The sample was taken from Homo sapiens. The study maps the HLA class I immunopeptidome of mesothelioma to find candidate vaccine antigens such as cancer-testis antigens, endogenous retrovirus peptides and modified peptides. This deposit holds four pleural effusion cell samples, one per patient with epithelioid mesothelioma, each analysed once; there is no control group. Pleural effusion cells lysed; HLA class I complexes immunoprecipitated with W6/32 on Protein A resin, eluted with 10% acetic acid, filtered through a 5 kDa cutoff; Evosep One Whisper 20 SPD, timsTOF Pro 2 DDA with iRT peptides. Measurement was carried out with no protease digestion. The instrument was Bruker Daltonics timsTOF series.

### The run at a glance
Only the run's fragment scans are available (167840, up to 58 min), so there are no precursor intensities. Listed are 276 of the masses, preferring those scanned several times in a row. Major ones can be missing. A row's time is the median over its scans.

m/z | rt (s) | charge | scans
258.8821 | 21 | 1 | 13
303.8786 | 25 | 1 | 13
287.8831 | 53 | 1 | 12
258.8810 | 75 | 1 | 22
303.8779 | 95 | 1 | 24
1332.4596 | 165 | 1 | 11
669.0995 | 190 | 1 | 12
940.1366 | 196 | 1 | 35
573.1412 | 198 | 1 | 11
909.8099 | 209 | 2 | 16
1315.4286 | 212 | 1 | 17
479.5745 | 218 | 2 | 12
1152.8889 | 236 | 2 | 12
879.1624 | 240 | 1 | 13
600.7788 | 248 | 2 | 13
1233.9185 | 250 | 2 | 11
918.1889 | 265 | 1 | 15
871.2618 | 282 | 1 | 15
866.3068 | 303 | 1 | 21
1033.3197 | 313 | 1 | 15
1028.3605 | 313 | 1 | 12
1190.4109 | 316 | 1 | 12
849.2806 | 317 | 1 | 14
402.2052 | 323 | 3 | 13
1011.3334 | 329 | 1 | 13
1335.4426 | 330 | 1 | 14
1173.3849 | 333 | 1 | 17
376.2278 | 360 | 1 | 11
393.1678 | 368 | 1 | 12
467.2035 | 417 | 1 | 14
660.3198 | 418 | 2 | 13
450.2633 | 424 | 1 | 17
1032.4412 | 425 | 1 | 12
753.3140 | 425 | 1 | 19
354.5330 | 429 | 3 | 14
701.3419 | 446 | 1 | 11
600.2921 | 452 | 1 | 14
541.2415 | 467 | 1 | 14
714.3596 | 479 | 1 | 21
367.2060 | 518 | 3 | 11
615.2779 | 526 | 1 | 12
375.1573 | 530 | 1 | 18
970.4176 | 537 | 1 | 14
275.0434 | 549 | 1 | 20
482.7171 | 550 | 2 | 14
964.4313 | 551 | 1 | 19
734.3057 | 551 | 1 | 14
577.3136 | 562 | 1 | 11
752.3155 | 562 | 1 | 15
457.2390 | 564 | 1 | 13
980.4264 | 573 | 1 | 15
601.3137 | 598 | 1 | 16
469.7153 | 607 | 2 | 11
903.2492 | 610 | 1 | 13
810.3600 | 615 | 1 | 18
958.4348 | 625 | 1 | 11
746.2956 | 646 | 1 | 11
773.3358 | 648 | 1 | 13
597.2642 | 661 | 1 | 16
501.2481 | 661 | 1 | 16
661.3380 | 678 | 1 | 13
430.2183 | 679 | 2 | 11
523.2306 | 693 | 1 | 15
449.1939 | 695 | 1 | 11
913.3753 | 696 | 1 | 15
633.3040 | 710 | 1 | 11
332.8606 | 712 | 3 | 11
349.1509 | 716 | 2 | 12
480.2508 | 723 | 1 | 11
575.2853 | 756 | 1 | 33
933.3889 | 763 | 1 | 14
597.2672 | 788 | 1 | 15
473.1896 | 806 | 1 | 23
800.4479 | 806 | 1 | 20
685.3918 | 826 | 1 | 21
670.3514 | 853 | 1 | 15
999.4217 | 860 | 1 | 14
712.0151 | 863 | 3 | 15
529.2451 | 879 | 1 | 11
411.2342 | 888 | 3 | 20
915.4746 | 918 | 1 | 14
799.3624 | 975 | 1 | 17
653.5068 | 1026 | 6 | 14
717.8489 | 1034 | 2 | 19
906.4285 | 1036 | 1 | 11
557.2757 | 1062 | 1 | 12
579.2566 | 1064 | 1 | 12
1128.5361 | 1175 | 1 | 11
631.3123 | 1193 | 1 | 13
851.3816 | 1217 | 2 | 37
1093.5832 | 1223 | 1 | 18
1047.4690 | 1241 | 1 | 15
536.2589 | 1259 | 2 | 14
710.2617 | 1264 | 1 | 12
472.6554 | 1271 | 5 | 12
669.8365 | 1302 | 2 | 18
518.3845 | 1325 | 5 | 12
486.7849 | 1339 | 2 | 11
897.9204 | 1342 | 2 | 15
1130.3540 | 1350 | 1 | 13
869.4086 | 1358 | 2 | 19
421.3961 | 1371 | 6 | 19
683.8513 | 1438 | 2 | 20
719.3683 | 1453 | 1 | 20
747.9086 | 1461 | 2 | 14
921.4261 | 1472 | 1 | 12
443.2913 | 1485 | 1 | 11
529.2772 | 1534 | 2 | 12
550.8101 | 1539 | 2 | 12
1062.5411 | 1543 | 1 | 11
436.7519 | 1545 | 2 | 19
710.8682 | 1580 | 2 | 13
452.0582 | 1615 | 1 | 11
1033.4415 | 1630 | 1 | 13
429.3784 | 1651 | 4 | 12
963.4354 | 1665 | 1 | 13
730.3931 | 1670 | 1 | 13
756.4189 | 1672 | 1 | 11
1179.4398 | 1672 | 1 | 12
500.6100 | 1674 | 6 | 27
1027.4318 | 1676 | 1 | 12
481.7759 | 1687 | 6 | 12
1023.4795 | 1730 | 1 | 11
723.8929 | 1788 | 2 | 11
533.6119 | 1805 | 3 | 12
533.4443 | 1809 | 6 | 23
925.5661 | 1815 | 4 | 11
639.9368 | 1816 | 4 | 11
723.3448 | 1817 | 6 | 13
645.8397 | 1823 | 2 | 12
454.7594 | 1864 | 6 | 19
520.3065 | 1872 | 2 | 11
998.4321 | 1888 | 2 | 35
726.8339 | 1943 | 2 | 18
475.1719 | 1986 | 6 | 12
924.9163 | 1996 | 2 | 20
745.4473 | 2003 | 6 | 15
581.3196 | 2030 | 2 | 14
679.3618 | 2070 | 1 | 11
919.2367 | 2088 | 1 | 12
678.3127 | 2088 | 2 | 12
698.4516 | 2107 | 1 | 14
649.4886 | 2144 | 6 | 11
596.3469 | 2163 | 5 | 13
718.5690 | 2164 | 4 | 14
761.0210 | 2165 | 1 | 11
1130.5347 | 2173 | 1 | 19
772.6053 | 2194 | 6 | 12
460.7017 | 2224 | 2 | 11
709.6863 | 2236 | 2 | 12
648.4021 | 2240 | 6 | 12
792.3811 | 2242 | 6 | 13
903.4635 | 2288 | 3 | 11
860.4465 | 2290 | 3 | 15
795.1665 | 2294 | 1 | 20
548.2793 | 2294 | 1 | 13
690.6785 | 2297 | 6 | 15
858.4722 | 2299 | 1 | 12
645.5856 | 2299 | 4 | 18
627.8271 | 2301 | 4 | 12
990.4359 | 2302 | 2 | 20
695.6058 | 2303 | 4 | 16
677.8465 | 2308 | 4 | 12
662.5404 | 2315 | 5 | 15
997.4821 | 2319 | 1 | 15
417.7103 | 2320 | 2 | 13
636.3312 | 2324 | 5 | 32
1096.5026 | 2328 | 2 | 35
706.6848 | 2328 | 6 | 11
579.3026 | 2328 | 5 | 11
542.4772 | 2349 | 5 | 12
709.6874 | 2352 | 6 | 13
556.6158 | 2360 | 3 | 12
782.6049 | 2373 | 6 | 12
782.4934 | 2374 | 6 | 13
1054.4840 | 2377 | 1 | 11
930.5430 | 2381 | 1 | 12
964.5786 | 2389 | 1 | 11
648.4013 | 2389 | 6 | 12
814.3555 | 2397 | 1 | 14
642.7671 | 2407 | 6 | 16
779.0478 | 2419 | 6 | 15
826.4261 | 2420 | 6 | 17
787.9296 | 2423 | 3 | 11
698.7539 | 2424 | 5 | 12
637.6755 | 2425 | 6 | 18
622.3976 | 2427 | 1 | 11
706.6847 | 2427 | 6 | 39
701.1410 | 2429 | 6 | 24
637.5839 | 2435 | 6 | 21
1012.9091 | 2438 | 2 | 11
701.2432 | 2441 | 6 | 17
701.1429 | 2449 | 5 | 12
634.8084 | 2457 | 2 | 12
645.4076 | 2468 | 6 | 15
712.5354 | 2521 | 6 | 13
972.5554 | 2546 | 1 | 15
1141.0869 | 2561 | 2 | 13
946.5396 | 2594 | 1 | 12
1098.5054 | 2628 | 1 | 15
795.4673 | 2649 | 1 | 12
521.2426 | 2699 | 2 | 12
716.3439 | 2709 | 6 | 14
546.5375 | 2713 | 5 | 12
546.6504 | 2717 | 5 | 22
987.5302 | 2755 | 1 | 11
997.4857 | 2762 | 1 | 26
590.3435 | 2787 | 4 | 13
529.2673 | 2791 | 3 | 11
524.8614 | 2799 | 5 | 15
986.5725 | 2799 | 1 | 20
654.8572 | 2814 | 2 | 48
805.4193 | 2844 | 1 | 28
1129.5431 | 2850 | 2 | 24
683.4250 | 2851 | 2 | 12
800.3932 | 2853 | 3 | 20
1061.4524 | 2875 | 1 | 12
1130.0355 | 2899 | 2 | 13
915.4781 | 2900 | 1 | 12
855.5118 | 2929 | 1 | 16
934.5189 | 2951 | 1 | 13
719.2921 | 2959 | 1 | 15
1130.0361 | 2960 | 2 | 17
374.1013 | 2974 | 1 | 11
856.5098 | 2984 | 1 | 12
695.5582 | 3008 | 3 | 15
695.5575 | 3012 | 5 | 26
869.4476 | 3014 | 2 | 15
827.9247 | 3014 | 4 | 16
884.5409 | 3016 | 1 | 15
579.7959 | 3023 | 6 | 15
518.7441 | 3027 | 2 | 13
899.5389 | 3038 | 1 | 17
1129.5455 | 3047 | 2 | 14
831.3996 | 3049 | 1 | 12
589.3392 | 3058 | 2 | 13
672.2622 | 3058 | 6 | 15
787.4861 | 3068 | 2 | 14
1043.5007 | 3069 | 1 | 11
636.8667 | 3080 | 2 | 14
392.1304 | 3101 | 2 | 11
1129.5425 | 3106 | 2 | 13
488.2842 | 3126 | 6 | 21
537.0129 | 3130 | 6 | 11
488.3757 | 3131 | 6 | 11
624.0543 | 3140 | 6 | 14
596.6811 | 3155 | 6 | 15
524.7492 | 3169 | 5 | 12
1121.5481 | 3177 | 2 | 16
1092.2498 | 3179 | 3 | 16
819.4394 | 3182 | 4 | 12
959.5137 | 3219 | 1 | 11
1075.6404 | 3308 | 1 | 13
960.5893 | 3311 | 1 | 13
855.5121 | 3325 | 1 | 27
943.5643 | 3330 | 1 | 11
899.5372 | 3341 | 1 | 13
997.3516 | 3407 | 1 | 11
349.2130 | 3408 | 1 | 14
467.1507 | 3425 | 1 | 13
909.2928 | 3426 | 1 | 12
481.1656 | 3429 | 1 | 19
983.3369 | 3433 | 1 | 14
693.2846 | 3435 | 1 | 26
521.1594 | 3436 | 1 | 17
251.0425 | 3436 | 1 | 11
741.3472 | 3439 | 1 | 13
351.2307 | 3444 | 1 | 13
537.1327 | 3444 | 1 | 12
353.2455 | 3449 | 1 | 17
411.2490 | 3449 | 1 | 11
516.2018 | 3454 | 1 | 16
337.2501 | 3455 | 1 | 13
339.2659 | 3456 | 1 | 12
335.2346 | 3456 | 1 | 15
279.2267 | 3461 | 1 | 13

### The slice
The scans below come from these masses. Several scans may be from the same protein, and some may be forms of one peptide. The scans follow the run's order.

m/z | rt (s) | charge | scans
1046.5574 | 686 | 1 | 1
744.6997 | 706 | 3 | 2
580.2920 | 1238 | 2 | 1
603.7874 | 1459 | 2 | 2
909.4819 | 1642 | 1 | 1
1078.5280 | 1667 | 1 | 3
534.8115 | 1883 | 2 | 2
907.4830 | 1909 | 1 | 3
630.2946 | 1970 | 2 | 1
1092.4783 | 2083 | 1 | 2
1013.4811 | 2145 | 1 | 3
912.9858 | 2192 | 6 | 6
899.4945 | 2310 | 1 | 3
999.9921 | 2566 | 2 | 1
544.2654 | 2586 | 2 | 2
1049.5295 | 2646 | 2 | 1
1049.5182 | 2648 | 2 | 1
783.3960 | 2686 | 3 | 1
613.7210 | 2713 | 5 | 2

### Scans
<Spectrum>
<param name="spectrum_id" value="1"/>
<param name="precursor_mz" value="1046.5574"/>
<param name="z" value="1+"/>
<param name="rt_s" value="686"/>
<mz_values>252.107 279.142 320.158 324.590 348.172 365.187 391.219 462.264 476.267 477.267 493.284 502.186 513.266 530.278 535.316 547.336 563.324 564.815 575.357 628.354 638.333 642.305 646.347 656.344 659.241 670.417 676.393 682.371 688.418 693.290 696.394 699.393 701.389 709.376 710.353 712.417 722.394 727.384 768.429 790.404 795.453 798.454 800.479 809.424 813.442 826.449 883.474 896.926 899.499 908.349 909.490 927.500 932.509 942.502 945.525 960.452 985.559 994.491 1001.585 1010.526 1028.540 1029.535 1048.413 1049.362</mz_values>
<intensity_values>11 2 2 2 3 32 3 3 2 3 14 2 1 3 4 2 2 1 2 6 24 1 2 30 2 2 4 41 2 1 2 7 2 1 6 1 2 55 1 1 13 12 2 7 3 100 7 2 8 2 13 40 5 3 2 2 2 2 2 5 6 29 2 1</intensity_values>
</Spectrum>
Likeliest peptide: NHIKYAVTT [99%]
Source protein: Coatomer subunit alpha (COPA, P53621)
Peak assignments: 252.107 = b2, 365.187 = b3, 391.219 = y4, 462.264 = internal KYAV, 493.284 = b4, 628.354 = a5, 638.333 = b5-H2O, 656.344 = b5, 682.371 = y6, 699.393 = a6, 709.376 = b6-H2O, 710.353 = b6-NH3, 727.384 = b6, 795.453 = y7, 798.454 = a7, 809.424 = b7-NH3, 826.449 = b7, 899.499 = a8, 909.490 = b8-H2O, 927.500 = b8, 932.509 = y8, 1028.540 = precursor-H2O, 1029.535 = precursor-NH3

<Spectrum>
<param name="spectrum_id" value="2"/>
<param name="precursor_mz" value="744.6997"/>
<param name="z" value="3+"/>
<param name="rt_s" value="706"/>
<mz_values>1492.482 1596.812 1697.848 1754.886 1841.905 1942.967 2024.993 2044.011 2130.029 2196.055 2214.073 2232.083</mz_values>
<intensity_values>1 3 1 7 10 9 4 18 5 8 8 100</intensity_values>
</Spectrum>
Likeliest peptide: TSTTSGTGHNQTRALRASESGI [90%]
Source protein: Adhesion G protein-coupled receptor E5 (ADGRE5, P48960)
Peak assignments: 1596.812 = y15, 1697.848 = y16, 1754.886 = y17, 1841.905 = y18, 1942.967 = y19, 2044.011 = b20, 2232.083 = precursor

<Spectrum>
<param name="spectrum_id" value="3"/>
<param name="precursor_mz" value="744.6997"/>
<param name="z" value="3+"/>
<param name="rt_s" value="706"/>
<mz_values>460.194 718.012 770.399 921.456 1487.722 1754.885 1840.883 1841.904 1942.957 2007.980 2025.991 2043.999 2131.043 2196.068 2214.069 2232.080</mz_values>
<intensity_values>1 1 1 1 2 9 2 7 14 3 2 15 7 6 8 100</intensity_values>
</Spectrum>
The same precursor as scan 2 and at about the same time. Recurring here: that scan's b20, y17, y18 and y19.
Likeliest peptide: TSTTSGTGHNQTRALRASESGI [90%]
Source protein: Adhesion G protein-coupled receptor E5 (ADGRE5, P48960)
Peak assignments: 460.194 = b5-H2O, 770.399 = y14^2+, 921.456 = y18^2+, 1754.885 = y17, 1841.904 = y18, 1942.957 = y19, 2025.991 = b20-H2O, 2043.999 = b20, 2131.043 = y21, 2232.080 = precursor

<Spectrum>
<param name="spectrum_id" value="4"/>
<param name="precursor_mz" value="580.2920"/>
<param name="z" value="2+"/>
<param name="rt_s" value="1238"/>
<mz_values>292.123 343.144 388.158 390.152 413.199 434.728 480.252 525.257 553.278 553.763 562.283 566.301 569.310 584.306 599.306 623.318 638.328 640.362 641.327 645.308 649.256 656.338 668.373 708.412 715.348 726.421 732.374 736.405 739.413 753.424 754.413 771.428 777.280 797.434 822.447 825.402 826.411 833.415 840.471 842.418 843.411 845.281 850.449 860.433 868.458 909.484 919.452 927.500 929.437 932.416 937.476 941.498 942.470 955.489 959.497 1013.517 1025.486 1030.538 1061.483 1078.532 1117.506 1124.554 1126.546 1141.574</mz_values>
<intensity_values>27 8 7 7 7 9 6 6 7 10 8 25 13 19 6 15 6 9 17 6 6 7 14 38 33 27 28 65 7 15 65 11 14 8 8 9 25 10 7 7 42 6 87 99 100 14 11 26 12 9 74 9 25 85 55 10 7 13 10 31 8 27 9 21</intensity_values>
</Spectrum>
Likeliest peptide: EAVQRGLNSW [99%]
Source protein: Tensin-1 (TNS1, Q9HBL0)
Peak assignments: 292.123 = y2, 388.158 = y3-H2O, 434.728 = b8^2+, 480.252 = y8^2+, 566.301 = b5-H2O, 584.306 = b5, 623.318 = b6-H2O, 641.327 = b6, 715.348 = y6-NH3, 726.421 = a7, 732.374 = y6, 736.405 = b7-H2O, 754.413 = b7, 840.471 = a8, 842.418 = y7-H2O, 843.411 = y7-NH3, 850.449 = b8-H2O, 860.433 = y7, 868.458 = b8, 927.500 = a9, 937.476 = b9-H2O, 941.498 = y8-H2O, 942.470 = y8-NH3, 955.489 = b9, 959.497 = y8, 1013.517 = y9-NH3, 1030.538 = y9

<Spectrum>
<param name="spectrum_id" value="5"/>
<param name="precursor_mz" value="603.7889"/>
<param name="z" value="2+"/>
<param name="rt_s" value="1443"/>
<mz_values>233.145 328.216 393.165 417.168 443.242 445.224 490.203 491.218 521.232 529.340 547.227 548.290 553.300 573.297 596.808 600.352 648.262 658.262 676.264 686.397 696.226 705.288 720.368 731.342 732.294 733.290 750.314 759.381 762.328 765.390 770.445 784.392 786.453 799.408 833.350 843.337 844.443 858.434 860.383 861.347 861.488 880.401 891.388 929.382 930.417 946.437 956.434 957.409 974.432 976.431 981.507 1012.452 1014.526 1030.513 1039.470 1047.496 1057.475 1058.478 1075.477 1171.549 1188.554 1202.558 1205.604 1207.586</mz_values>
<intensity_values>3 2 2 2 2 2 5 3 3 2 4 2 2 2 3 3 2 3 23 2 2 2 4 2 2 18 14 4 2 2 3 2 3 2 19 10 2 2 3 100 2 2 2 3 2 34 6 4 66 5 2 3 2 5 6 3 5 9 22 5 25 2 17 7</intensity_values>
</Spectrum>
Likeliest peptide: SRMDGEGQLTL [99%]
Source protein: Lon protease homolog 2, peroxisomal (LONP2, Q86WA8)
Peak assignments: 233.145 = y2, 328.216 = y3-H2O, 490.203 = b4, 547.227 = b5, 658.262 = b6-H2O, 676.264 = b6, 705.288 = a7, 733.290 = b7, 833.350 = a8, 843.337 = b8-H2O, 861.347 = b8, 946.437 = a9, 957.409 = b9-NH3, 974.432 = b9, 1047.496 = a10, 1057.475 = b10-H2O, 1075.477 = b10

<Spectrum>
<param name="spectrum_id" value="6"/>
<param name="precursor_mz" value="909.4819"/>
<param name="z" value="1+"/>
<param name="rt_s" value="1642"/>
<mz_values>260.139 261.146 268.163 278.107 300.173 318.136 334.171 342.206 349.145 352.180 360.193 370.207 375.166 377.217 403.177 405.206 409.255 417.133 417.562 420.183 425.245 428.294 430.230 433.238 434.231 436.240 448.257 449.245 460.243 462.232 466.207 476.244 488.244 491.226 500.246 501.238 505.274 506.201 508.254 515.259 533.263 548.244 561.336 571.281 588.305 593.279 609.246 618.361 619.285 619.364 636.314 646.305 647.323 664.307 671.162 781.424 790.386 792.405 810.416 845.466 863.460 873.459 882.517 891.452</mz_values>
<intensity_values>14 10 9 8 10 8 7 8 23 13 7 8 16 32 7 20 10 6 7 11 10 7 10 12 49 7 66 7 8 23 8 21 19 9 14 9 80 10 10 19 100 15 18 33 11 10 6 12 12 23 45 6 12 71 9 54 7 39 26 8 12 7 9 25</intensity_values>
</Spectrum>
Likeliest peptide: GAYGLAMKV [99%]
Source protein: Tensin-1 (TNS1, Q9HBL0) (or a close relative)
Peak assignments: 260.139 = internal MK, 334.171 = internal YGL, 349.145 = b4, 377.217 = y3, 405.206 = internal AYGL, 434.231 = a5, 448.257 = y4, 462.232 = b5, 505.274 = a6, 515.259 = b6-H2O, 533.263 = b6, 561.336 = y5, 618.361 = y6, 636.314 = a7, 646.305 = b7-H2O, 664.307 = b7, 781.424 = y7, 792.405 = b8, 891.452 = precursor-H2O

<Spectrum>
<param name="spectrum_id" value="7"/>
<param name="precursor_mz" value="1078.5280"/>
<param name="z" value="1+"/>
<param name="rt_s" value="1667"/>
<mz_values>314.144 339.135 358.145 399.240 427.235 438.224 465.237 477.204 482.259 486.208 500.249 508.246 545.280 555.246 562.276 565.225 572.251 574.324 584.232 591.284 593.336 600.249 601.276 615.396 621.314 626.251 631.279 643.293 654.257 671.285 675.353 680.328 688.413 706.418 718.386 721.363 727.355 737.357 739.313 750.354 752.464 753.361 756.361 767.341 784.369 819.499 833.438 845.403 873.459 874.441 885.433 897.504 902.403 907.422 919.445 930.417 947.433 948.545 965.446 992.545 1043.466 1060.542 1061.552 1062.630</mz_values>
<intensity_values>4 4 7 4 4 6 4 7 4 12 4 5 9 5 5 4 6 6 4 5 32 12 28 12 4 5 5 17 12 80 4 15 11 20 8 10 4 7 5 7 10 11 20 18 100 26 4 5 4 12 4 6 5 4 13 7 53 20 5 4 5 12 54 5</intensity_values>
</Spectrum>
Likeliest peptide: GHYQNALYL [99%]
Source protein: Coatomer subunit alpha (COPA, P53621)
Peak assignments: 314.144 = internal QNA, 358.145 = b3, 477.204 = internal YQNA, 486.208 = b4, 572.251 = a5, 600.249 = b5, 643.293 = a6, 654.257 = b6-NH3, 671.285 = b6, 767.341 = b7-NH3, 784.369 = b7, 919.445 = a8, 930.417 = b8-NH3, 947.433 = b8

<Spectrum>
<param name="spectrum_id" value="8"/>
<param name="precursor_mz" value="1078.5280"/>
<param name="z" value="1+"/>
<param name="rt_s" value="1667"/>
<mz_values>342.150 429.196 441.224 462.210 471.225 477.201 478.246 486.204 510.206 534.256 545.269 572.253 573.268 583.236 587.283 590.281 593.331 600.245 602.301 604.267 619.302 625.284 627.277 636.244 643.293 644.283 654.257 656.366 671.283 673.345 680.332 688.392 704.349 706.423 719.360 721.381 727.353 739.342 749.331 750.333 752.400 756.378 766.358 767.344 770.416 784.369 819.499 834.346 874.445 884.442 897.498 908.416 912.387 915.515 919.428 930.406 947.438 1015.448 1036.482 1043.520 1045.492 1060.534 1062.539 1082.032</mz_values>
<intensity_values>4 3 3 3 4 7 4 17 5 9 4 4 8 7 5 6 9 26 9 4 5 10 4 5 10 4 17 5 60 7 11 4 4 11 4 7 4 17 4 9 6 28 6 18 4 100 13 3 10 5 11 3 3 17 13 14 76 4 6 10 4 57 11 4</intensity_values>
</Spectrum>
Same precursor as scan 7 and at about the same time. Shared peaks include that scan's b4, b5, b6, b7 and b8.
Likeliest peptide: GHYQNALYL [99%]
Source protein: Coatomer subunit alpha (COPA, P53621)
Peak assignments: 477.201 = internal YQNA, 486.204 = b4, 572.253 = a5, 593.331 = y5, 600.245 = b5, 643.293 = a6, 654.257 = b6-NH3, 671.283 = b6, 704.349 = y6-NH3, 721.381 = y6, 756.378 = a7, 766.358 = b7-H2O, 767.344 = b7-NH3, 784.369 = b7, 884.442 = y7, 919.428 = a8, 930.406 = b8-NH3, 947.438 = b8

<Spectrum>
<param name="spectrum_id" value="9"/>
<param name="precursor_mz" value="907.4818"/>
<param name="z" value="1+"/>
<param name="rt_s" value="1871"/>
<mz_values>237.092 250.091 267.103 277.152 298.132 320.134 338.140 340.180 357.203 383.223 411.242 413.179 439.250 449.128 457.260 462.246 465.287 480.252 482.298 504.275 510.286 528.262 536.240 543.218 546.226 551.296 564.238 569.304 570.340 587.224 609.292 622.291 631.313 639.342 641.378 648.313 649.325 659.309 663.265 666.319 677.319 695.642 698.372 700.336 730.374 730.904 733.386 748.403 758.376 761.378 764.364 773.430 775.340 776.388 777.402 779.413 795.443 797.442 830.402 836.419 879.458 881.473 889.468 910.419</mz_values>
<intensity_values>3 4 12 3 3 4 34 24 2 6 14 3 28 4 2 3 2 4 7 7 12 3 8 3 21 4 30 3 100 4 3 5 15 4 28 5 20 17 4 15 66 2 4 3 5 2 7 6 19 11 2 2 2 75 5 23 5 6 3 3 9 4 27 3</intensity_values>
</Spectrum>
Likeliest peptide: EHAPELVL [99%]
Source protein: Leucine-rich repeat neuronal protein 4 (LRRN4, Q8WUT4)
Peak assignments: 267.103 = b2, 298.132 = internal APE, 338.140 = b3, 340.180 = internal PEL, 439.250 = internal PELV, 536.240 = a5, 546.226 = b5-H2O, 564.238 = b5, 570.340 = y5, 641.378 = y6, 649.325 = a6, 659.309 = b6-H2O, 677.319 = b6, 758.376 = b7-H2O, 776.388 = b7, 777.402 = b7 isotope, 889.468 = precursor-H2O

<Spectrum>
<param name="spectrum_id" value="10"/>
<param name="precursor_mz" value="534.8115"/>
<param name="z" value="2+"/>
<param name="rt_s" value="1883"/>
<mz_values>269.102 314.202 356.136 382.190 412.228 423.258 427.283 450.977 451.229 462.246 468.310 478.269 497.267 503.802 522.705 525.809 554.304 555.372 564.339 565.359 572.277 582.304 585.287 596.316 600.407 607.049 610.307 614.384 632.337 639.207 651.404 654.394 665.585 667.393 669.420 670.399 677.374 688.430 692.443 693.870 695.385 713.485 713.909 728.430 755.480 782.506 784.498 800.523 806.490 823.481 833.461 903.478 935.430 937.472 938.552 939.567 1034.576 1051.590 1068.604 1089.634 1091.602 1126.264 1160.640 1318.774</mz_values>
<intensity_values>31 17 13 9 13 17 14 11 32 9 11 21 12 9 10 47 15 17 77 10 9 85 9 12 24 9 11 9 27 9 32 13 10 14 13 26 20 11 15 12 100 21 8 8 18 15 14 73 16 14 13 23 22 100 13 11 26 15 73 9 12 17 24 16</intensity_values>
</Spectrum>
Likeliest peptide: MHSLLIKNL [99%]
Source protein: Coatomer subunit alpha (COPA, P53621)
Peak assignments: 269.102 = b2, 314.202 = internal SLL, 356.136 = b3, 427.283 = internal SLLI, 525.809 = precursor-H2O^2+, 554.304 = a5, 582.304 = b5, 600.407 = y5, 667.393 = a6, 677.374 = b6-H2O, 695.385 = b6, 713.485 = y6, 782.506 = y7-H2O, 800.523 = y7, 823.481 = b7, 1068.604 = precursor

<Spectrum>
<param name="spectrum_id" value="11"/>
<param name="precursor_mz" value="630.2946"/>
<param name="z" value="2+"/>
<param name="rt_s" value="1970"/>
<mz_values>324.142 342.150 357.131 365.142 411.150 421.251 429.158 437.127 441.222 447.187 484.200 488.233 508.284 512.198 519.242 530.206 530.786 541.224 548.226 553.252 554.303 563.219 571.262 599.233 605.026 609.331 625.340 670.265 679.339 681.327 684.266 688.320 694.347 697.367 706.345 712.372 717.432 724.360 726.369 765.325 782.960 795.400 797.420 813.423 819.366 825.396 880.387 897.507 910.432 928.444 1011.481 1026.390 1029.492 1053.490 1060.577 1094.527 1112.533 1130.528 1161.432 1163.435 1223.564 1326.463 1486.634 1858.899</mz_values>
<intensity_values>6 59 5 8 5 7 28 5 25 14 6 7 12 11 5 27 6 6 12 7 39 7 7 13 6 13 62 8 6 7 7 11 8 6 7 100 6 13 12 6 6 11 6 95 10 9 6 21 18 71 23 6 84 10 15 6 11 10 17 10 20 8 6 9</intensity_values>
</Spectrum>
Likeliest peptide: ETTDTSALVHW [99%]
Source protein: Leucine-rich repeat neuronal protein 4 (LRRN4, Q8WUT4)
Peak assignments: 324.142 = y2-H2O, 342.150 = y2, 421.251 = internal ALVH, 429.158 = b4-H2O, 441.222 = y3, 519.242 = b10-H2O^2+, 530.206 = b5-H2O, 554.303 = y4, 625.340 = y5, 712.372 = y6, 795.400 = y7-H2O, 813.423 = y7, 819.366 = b8, 910.432 = y8-H2O, 928.444 = y8, 1011.481 = y9-H2O, 1029.492 = y9, 1112.533 = y10-H2O, 1130.528 = y10

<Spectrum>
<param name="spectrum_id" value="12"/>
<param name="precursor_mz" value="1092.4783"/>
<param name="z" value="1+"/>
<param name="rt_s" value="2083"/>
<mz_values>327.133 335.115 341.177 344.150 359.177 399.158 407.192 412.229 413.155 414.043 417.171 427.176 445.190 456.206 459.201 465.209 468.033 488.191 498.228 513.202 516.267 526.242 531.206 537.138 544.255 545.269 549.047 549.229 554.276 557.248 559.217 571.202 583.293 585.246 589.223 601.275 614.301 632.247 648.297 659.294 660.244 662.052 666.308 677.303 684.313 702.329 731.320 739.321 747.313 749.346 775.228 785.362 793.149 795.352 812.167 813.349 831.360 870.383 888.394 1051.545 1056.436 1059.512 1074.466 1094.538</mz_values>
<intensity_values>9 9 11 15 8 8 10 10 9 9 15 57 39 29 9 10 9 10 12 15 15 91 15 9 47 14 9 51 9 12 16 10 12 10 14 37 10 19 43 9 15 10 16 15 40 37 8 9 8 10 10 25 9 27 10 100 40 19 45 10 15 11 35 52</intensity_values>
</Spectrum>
Likeliest peptide: DIDTVGTEGW [99%]
Source protein: Coatomer subunit alpha (COPA, P53621)
Peak assignments: 344.150 = b3, 445.190 = b4, 516.267 = a5, 526.242 = b5-H2O, 544.255 = b5, 549.229 = y5, 601.275 = b6, 648.297 = y6, 684.313 = b7-H2O, 702.329 = b7, 731.320 = y7-H2O, 749.346 = y7, 813.349 = b8-H2O, 831.360 = b8, 870.383 = b9-H2O, 888.394 = b9, 1074.466 = precursor-H2O

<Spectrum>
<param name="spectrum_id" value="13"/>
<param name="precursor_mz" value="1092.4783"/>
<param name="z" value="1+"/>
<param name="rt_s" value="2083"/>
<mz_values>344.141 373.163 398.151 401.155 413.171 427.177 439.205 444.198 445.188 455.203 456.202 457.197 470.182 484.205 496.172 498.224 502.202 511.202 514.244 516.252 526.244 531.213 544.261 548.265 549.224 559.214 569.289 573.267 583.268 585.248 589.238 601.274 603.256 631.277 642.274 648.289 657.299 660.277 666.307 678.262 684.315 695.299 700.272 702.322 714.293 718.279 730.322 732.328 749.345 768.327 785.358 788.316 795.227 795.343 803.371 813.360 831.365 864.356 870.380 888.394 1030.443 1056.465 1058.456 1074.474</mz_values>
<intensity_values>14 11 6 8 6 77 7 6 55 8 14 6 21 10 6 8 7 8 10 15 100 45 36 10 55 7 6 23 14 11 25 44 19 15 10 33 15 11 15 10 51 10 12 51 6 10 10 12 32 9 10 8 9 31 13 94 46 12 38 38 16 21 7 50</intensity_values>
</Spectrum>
Same precursor as scan 12 and at about the same time. The peaks in common include scan 12's b5, b6, b7, b8, b9, y5, y6 and y7.
Likeliest peptide: DIDTVGTEGW [99%]
Source protein: Coatomer subunit alpha (COPA, P53621)
Peak assignments: 344.141 = b3, 373.163 = internal DTVG, 445.188 = b4, 526.244 = b5-H2O, 531.213 = y5-H2O, 544.261 = b5, 549.224 = y5, 583.268 = b6-H2O, 601.274 = b6, 648.289 = y6, 684.315 = b7-H2O, 702.322 = b7, 749.345 = y7, 803.371 = a8, 813.360 = b8-H2O, 831.365 = b8, 864.356 = y8, 870.380 = b9-H2O, 888.394 = b9, 1074.474 = precursor-H2O

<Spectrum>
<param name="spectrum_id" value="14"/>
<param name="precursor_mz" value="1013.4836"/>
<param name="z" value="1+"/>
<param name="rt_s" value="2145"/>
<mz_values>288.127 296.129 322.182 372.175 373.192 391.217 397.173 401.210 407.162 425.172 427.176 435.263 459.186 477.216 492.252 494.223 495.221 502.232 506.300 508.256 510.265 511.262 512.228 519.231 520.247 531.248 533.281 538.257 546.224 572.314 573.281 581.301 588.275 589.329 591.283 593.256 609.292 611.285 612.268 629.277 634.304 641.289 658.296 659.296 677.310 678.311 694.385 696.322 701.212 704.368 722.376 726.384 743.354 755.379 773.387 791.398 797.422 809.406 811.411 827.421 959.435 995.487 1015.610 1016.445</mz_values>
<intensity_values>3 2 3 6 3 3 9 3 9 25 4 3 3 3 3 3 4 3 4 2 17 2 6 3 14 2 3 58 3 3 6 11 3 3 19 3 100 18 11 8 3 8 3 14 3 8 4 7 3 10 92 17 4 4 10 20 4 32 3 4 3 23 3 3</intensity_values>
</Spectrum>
Likeliest peptide: ESAHLAISW [90%]
Source protein: Lon protease homolog 2, peroxisomal (LONP2, Q86WA8)
Peak assignments: 296.129 = internal SAH, 322.182 = internal AHL, 397.173 = a4, 407.162 = b4-H2O, 425.172 = b4, 435.263 = internal HLAI, 510.265 = a5, 511.262 = a5 isotope, 520.247 = b5-H2O, 538.257 = b5, 581.301 = a6, 589.329 = y5, 591.283 = b6-H2O, 609.292 = b6, 694.385 = a7, 704.368 = b7-H2O, 722.376 = b7, 726.384 = y6, 791.398 = b8-H2O, 797.422 = y7, 809.406 = b8, 995.487 = precursor-H2O

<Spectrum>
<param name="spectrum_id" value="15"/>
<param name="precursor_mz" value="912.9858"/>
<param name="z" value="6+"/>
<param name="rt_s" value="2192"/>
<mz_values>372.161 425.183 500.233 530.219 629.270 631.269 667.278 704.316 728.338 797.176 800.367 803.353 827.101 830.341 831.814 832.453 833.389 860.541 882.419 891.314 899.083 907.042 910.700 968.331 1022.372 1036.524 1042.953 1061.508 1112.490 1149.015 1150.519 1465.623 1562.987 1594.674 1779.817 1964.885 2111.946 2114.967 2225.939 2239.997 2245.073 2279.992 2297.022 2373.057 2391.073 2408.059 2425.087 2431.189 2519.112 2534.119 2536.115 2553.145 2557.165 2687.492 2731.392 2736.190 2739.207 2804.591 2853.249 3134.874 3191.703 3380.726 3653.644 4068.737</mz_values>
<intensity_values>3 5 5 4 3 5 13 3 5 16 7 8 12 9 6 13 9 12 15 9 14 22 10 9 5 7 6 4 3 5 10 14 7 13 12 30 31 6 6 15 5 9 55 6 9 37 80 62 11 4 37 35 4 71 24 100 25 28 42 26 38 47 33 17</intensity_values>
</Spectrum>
Likeliest peptide: no confident match

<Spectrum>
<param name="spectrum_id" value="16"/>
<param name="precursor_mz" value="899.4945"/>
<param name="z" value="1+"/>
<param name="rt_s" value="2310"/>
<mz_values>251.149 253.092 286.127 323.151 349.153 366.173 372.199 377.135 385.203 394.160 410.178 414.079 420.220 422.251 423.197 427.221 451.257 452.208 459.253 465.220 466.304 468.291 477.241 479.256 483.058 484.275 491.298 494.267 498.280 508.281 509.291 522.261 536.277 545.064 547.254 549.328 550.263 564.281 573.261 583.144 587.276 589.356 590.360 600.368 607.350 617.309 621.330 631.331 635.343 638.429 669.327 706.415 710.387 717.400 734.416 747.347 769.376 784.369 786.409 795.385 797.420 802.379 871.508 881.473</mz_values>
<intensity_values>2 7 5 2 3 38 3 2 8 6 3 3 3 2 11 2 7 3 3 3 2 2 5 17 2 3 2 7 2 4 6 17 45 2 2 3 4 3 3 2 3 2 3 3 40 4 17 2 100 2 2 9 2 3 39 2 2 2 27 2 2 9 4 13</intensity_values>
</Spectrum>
Likeliest peptide: IHDLGVVF [99%]
Source protein: Tensin-1 (TNS1, Q9HBL0)
Peak assignments: 251.149 = b2, 253.092 = internal HD, 366.173 = b3, 385.203 = internal DLGV, 423.197 = internal HDLG, 451.257 = a4, 479.256 = b4, 508.281 = a5, 536.277 = b5, 607.350 = a6, 631.331 = y6-H2O, 635.343 = b6, 706.415 = a7, 734.416 = b7, 786.409 = y7, 881.473 = precursor-H2O

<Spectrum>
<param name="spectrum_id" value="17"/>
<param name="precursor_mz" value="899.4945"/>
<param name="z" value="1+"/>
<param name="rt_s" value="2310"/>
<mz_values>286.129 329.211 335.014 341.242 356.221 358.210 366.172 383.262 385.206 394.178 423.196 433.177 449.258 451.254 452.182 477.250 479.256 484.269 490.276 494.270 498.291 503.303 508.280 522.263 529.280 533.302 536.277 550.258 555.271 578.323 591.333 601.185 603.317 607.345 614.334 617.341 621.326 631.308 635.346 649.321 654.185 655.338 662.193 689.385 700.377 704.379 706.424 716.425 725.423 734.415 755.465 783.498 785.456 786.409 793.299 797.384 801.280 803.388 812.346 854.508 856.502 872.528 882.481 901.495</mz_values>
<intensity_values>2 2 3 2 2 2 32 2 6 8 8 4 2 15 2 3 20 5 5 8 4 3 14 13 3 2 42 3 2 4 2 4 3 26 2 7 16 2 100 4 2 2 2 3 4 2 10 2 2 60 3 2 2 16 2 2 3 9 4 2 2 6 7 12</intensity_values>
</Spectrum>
The same precursor as scan 16 and at about the same time. Recurring here: that scan's b3, b4, b5, b6, b7 and y7.
Likeliest peptide: IHDLGVVF [99%]
Source protein: Tensin-1 (TNS1, Q9HBL0)
Peak assignments: 366.172 = b3, 385.206 = internal DLGV, 423.196 = internal HDLG, 479.256 = b4, 508.280 = a5, 536.277 = b5, 607.345 = a6, 617.341 = b6-H2O, 635.346 = b6, 706.424 = a7, 734.415 = b7, 786.409 = y7

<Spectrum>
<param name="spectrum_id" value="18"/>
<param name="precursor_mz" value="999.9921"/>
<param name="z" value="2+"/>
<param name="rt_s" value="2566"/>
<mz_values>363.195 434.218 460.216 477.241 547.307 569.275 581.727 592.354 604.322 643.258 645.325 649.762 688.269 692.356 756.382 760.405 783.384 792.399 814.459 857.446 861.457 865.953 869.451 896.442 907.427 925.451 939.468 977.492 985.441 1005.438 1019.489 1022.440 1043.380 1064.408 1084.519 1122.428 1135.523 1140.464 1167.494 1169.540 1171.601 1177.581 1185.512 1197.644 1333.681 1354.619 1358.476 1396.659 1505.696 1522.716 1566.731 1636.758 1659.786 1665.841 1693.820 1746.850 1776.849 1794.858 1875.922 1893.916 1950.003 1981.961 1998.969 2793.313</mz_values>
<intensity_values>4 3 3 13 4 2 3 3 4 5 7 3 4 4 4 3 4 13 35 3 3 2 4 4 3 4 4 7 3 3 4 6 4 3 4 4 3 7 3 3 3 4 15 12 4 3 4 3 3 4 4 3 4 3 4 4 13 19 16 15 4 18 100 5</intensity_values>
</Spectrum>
Likeliest peptide: AYKNPAFDDYPLGLQTVS [99%]
Source protein: Leucine-rich repeat neuronal protein 4 (LRRN4, Q8WUT4)
Peak assignments: 363.195 = b3, 434.218 = y4, 460.216 = b4-NH3, 477.241 = b4, 547.307 = y5, 604.322 = y6, 645.325 = b6, 783.384 = b14^2+, 792.399 = b7, 814.459 = y8, 907.427 = b8, 977.492 = y9, 1005.438 = b9-NH3, 1022.440 = b9, 1167.494 = b10-H2O, 1185.512 = b10, 1354.619 = y12, 1505.696 = y14-NH3, 1522.716 = y14, 1636.758 = y15, 1693.820 = b15, 1746.850 = y16-H2O, 1776.849 = b16-H2O, 1794.858 = b16, 1875.922 = b17-H2O, 1893.916 = b17, 1998.969 = precursor

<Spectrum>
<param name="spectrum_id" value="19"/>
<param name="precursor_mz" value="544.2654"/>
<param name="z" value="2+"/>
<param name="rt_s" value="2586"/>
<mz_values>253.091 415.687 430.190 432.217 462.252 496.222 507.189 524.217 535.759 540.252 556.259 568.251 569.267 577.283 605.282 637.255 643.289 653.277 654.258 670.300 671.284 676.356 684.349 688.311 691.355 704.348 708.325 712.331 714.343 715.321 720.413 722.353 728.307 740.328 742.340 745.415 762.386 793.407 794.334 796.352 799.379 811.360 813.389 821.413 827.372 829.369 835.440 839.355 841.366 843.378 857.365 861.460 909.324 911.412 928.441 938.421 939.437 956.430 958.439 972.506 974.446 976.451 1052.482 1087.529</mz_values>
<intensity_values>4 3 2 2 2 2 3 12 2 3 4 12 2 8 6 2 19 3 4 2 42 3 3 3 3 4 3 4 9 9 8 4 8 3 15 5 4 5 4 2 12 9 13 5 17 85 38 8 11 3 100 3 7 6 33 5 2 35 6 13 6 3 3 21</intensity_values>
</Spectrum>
Likeliest peptide: DHDRFWVL [99%]
Source protein: Coatomer subunit alpha (COPA, P53621)
Peak assignments: 253.091 = b2, 496.222 = a4, 507.189 = b4-NH3, 524.217 = b4, 556.259 = internal HDRF, 605.282 = internal DRFW, 643.289 = a5, 653.277 = b5-H2O, 654.258 = b5-NH3, 671.284 = b5, 720.413 = y5, 829.369 = a6, 835.440 = y6, 839.355 = b6-H2O, 857.365 = b6, 928.441 = a7, 938.421 = b7-H2O, 939.437 = b7-H2O isotope, 956.430 = b7, 972.506 = y7, 1087.529 = precursor

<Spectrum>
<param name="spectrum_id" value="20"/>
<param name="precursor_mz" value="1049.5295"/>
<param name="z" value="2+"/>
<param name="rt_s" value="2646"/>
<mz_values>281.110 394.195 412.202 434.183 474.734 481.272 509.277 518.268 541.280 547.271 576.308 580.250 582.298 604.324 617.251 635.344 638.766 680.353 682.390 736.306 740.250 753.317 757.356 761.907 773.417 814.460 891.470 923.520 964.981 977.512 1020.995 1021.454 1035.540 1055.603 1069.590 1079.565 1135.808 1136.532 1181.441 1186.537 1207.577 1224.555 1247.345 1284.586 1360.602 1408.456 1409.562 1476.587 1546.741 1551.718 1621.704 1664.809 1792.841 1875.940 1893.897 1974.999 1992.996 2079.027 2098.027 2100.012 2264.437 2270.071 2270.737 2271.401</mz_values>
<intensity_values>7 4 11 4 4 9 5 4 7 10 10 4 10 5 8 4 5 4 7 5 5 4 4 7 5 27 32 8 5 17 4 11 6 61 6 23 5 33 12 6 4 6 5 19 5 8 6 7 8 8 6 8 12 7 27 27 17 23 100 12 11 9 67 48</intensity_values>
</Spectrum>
Compared with scan 18, this peptide measures about 99.07 Da heavier. Recurring here: scan 18's y6, y8 and y9. Moved by the same mass: scan 18's b4 to 576.308 (b5 here), b7 to 891.470 (b8 here), b10 to 1284.586 (b11 here), b16 to 1893.897 (b17 here), b17 to 1992.996 (b18 here).
Likeliest peptide: VAYKNPAFDDYPLGLQTVS [99%]
Source protein: Leucine-rich repeat neuronal protein 4 (LRRN4, Q8WUT4)
Peak assignments: 576.308 = b5, 604.324 = y6, 814.460 = y8, 891.470 = b8, 977.512 = y9, 1207.577 = y11, 1284.586 = b11, 1551.718 = b14, 1664.809 = b15, 1792.841 = b16, 1875.940 = b17-H2O, 1893.897 = b17, 1974.999 = b18-H2O, 1992.996 = b18, 2098.027 = precursor

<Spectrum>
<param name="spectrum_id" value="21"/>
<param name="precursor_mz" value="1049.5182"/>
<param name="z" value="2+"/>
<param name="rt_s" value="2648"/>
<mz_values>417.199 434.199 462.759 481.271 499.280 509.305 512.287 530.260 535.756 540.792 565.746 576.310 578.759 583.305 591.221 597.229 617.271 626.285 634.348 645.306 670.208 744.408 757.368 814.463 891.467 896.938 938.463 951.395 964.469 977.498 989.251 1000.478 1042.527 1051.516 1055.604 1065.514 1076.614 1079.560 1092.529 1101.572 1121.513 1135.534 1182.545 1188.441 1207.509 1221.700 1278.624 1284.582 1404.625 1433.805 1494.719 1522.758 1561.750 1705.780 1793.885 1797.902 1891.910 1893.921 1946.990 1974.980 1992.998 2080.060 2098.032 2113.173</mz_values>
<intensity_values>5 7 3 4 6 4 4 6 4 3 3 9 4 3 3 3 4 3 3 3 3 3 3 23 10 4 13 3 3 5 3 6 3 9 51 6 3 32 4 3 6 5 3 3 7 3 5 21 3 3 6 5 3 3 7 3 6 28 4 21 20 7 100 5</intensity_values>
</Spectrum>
Same precursor as scan 20 and at about the same time. Recurring here: scan 20's b5, b8, b11, b17, b18 and y8.
Likeliest peptide: VAYKNPAFDDYPLGLQTVS [99%]
Source protein: Leucine-rich repeat neuronal protein 4 (LRRN4, Q8WUT4)
Peak assignments: 417.199 = y4-NH3, 509.305 = internal PLGLQ, 576.310 = b5, 744.408 = b7, 814.463 = y8, 891.467 = b8, 896.938 = b16^2+, 938.463 = b17-H2O^2+, 964.469 = y17^2+, 1121.513 = b10, 1284.582 = b11, 1494.719 = b13, 1893.921 = b17, 1974.980 = b18-H2O, 1992.998 = b18, 2098.032 = precursor

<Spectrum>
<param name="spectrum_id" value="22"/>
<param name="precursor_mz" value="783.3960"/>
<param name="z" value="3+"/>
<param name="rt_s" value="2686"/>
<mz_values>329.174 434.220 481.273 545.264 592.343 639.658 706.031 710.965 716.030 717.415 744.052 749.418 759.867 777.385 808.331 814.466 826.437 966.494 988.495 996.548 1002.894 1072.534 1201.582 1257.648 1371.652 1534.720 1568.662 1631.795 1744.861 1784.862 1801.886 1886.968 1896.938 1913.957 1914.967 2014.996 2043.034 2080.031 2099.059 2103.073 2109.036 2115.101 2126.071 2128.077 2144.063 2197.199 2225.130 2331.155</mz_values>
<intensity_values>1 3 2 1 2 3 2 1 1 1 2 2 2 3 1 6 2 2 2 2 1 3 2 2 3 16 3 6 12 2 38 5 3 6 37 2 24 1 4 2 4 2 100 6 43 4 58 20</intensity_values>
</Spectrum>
Relative to scan 20, this peptide measures about 250.12 Da heavier. Shared peaks include scan 20's y8. Moved by the same mass: scan 20's b5 to 826.437 (b7 here), b11 to 1534.720 (b13 here), b15 to 1914.967 (b17 here), b17 to 2144.063 (b19 here).
Likeliest peptide: HLVAYKNPAFDDYPLGLQTVS [90%]
Source protein: Leucine-rich repeat neuronal protein 4 (LRRN4, Q8WUT4)
Peak assignments: 434.220 = y4, 717.415 = y7, 777.385 = precursor-H2O^3+, 814.466 = y8, 826.437 = b7, 1072.534 = b19^2+, 1371.652 = b12, 1534.720 = b13, 1631.795 = b14, 1744.861 = b15, 1784.862 = b16-NH3, 1801.886 = b16, 1886.968 = a17, 1896.938 = b17-H2O, 1914.967 = b17, 2043.034 = b18, 2080.031 = y19-H2O, 2126.071 = b19-H2O, 2144.063 = b19, 2225.130 = b20-H2O

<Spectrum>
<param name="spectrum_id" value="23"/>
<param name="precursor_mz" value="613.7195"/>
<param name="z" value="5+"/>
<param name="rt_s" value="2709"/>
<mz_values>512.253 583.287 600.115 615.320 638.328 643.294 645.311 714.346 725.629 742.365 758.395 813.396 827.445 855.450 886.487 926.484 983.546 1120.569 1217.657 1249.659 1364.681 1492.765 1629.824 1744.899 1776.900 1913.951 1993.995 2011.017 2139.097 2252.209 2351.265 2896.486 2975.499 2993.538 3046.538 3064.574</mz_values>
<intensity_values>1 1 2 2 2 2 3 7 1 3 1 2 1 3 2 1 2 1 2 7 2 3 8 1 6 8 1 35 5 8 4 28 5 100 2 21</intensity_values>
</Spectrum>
Likeliest peptide: no peptide assigned

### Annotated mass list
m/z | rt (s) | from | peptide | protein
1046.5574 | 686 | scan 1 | NHIKYAVTT | COPA
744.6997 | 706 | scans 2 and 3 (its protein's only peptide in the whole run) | TSTTSGTGHNQTRALRASESGI | ADGRE5 (rests on one peptide)
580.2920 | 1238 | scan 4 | EAVQRGLNSW | TNS1
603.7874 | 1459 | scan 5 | SRMDGEGQLTL | LONP2
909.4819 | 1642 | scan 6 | GAYGLAMKV | TNS1 (or a close relative)
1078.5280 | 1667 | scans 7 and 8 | GHYQNALYL | COPA
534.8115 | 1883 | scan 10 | MHSLLIKNL | COPA
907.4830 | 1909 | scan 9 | EHAPELVL | LRRN4
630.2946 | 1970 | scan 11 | ETTDTSALVHW | LRRN4
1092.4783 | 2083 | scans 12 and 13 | DIDTVGTEGW | COPA
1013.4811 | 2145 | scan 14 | ESAHLAISW | LONP2
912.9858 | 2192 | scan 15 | no label | -
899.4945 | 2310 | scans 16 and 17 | IHDLGVVF | TNS1
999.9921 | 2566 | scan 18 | AYKNPAFDDYPLGLQTVS | LRRN4
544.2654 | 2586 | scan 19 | DHDRFWVL | COPA
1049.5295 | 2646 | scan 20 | VAYKNPAFDDYPLGLQTVS | LRRN4
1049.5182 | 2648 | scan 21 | VAYKNPAFDDYPLGLQTVS | LRRN4
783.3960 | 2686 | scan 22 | HLVAYKNPAFDDYPLGLQTVS | LRRN4
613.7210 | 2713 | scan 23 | no label | -

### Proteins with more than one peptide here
- Scans 1, 7, 8, 10, 12, 13 and 19: 5 peptides of Coatomer subunit alpha (COPA, P53621). These scans cover residues 290-297, 432-440, 547-555, 731-739 and 836-845 of its 1224 residues.
- Scans 4, 6, 16 and 17: 3 peptides of Tensin-1 (TNS1, Q9HBL0). These scans cover residues 398-405, 766-775 and 1599-1607 of its 1839 residues. 1 of the peptides could also come from a close relative.
- Scans 5 and 14: 2 peptides of Lon protease homolog 2, peroxisomal (LONP2, Q86WA8). These scans cover residues 675-685 and 695-703 of its 852 residues.
- Scans 9, 11, 18, 20, 21 and 22: 5 peptides of Leucine-rich repeat neuronal protein 4 (LRRN4, Q8WUT4). These scans cover residues 460-467, 590-600 and 720-740 of its 740 residues.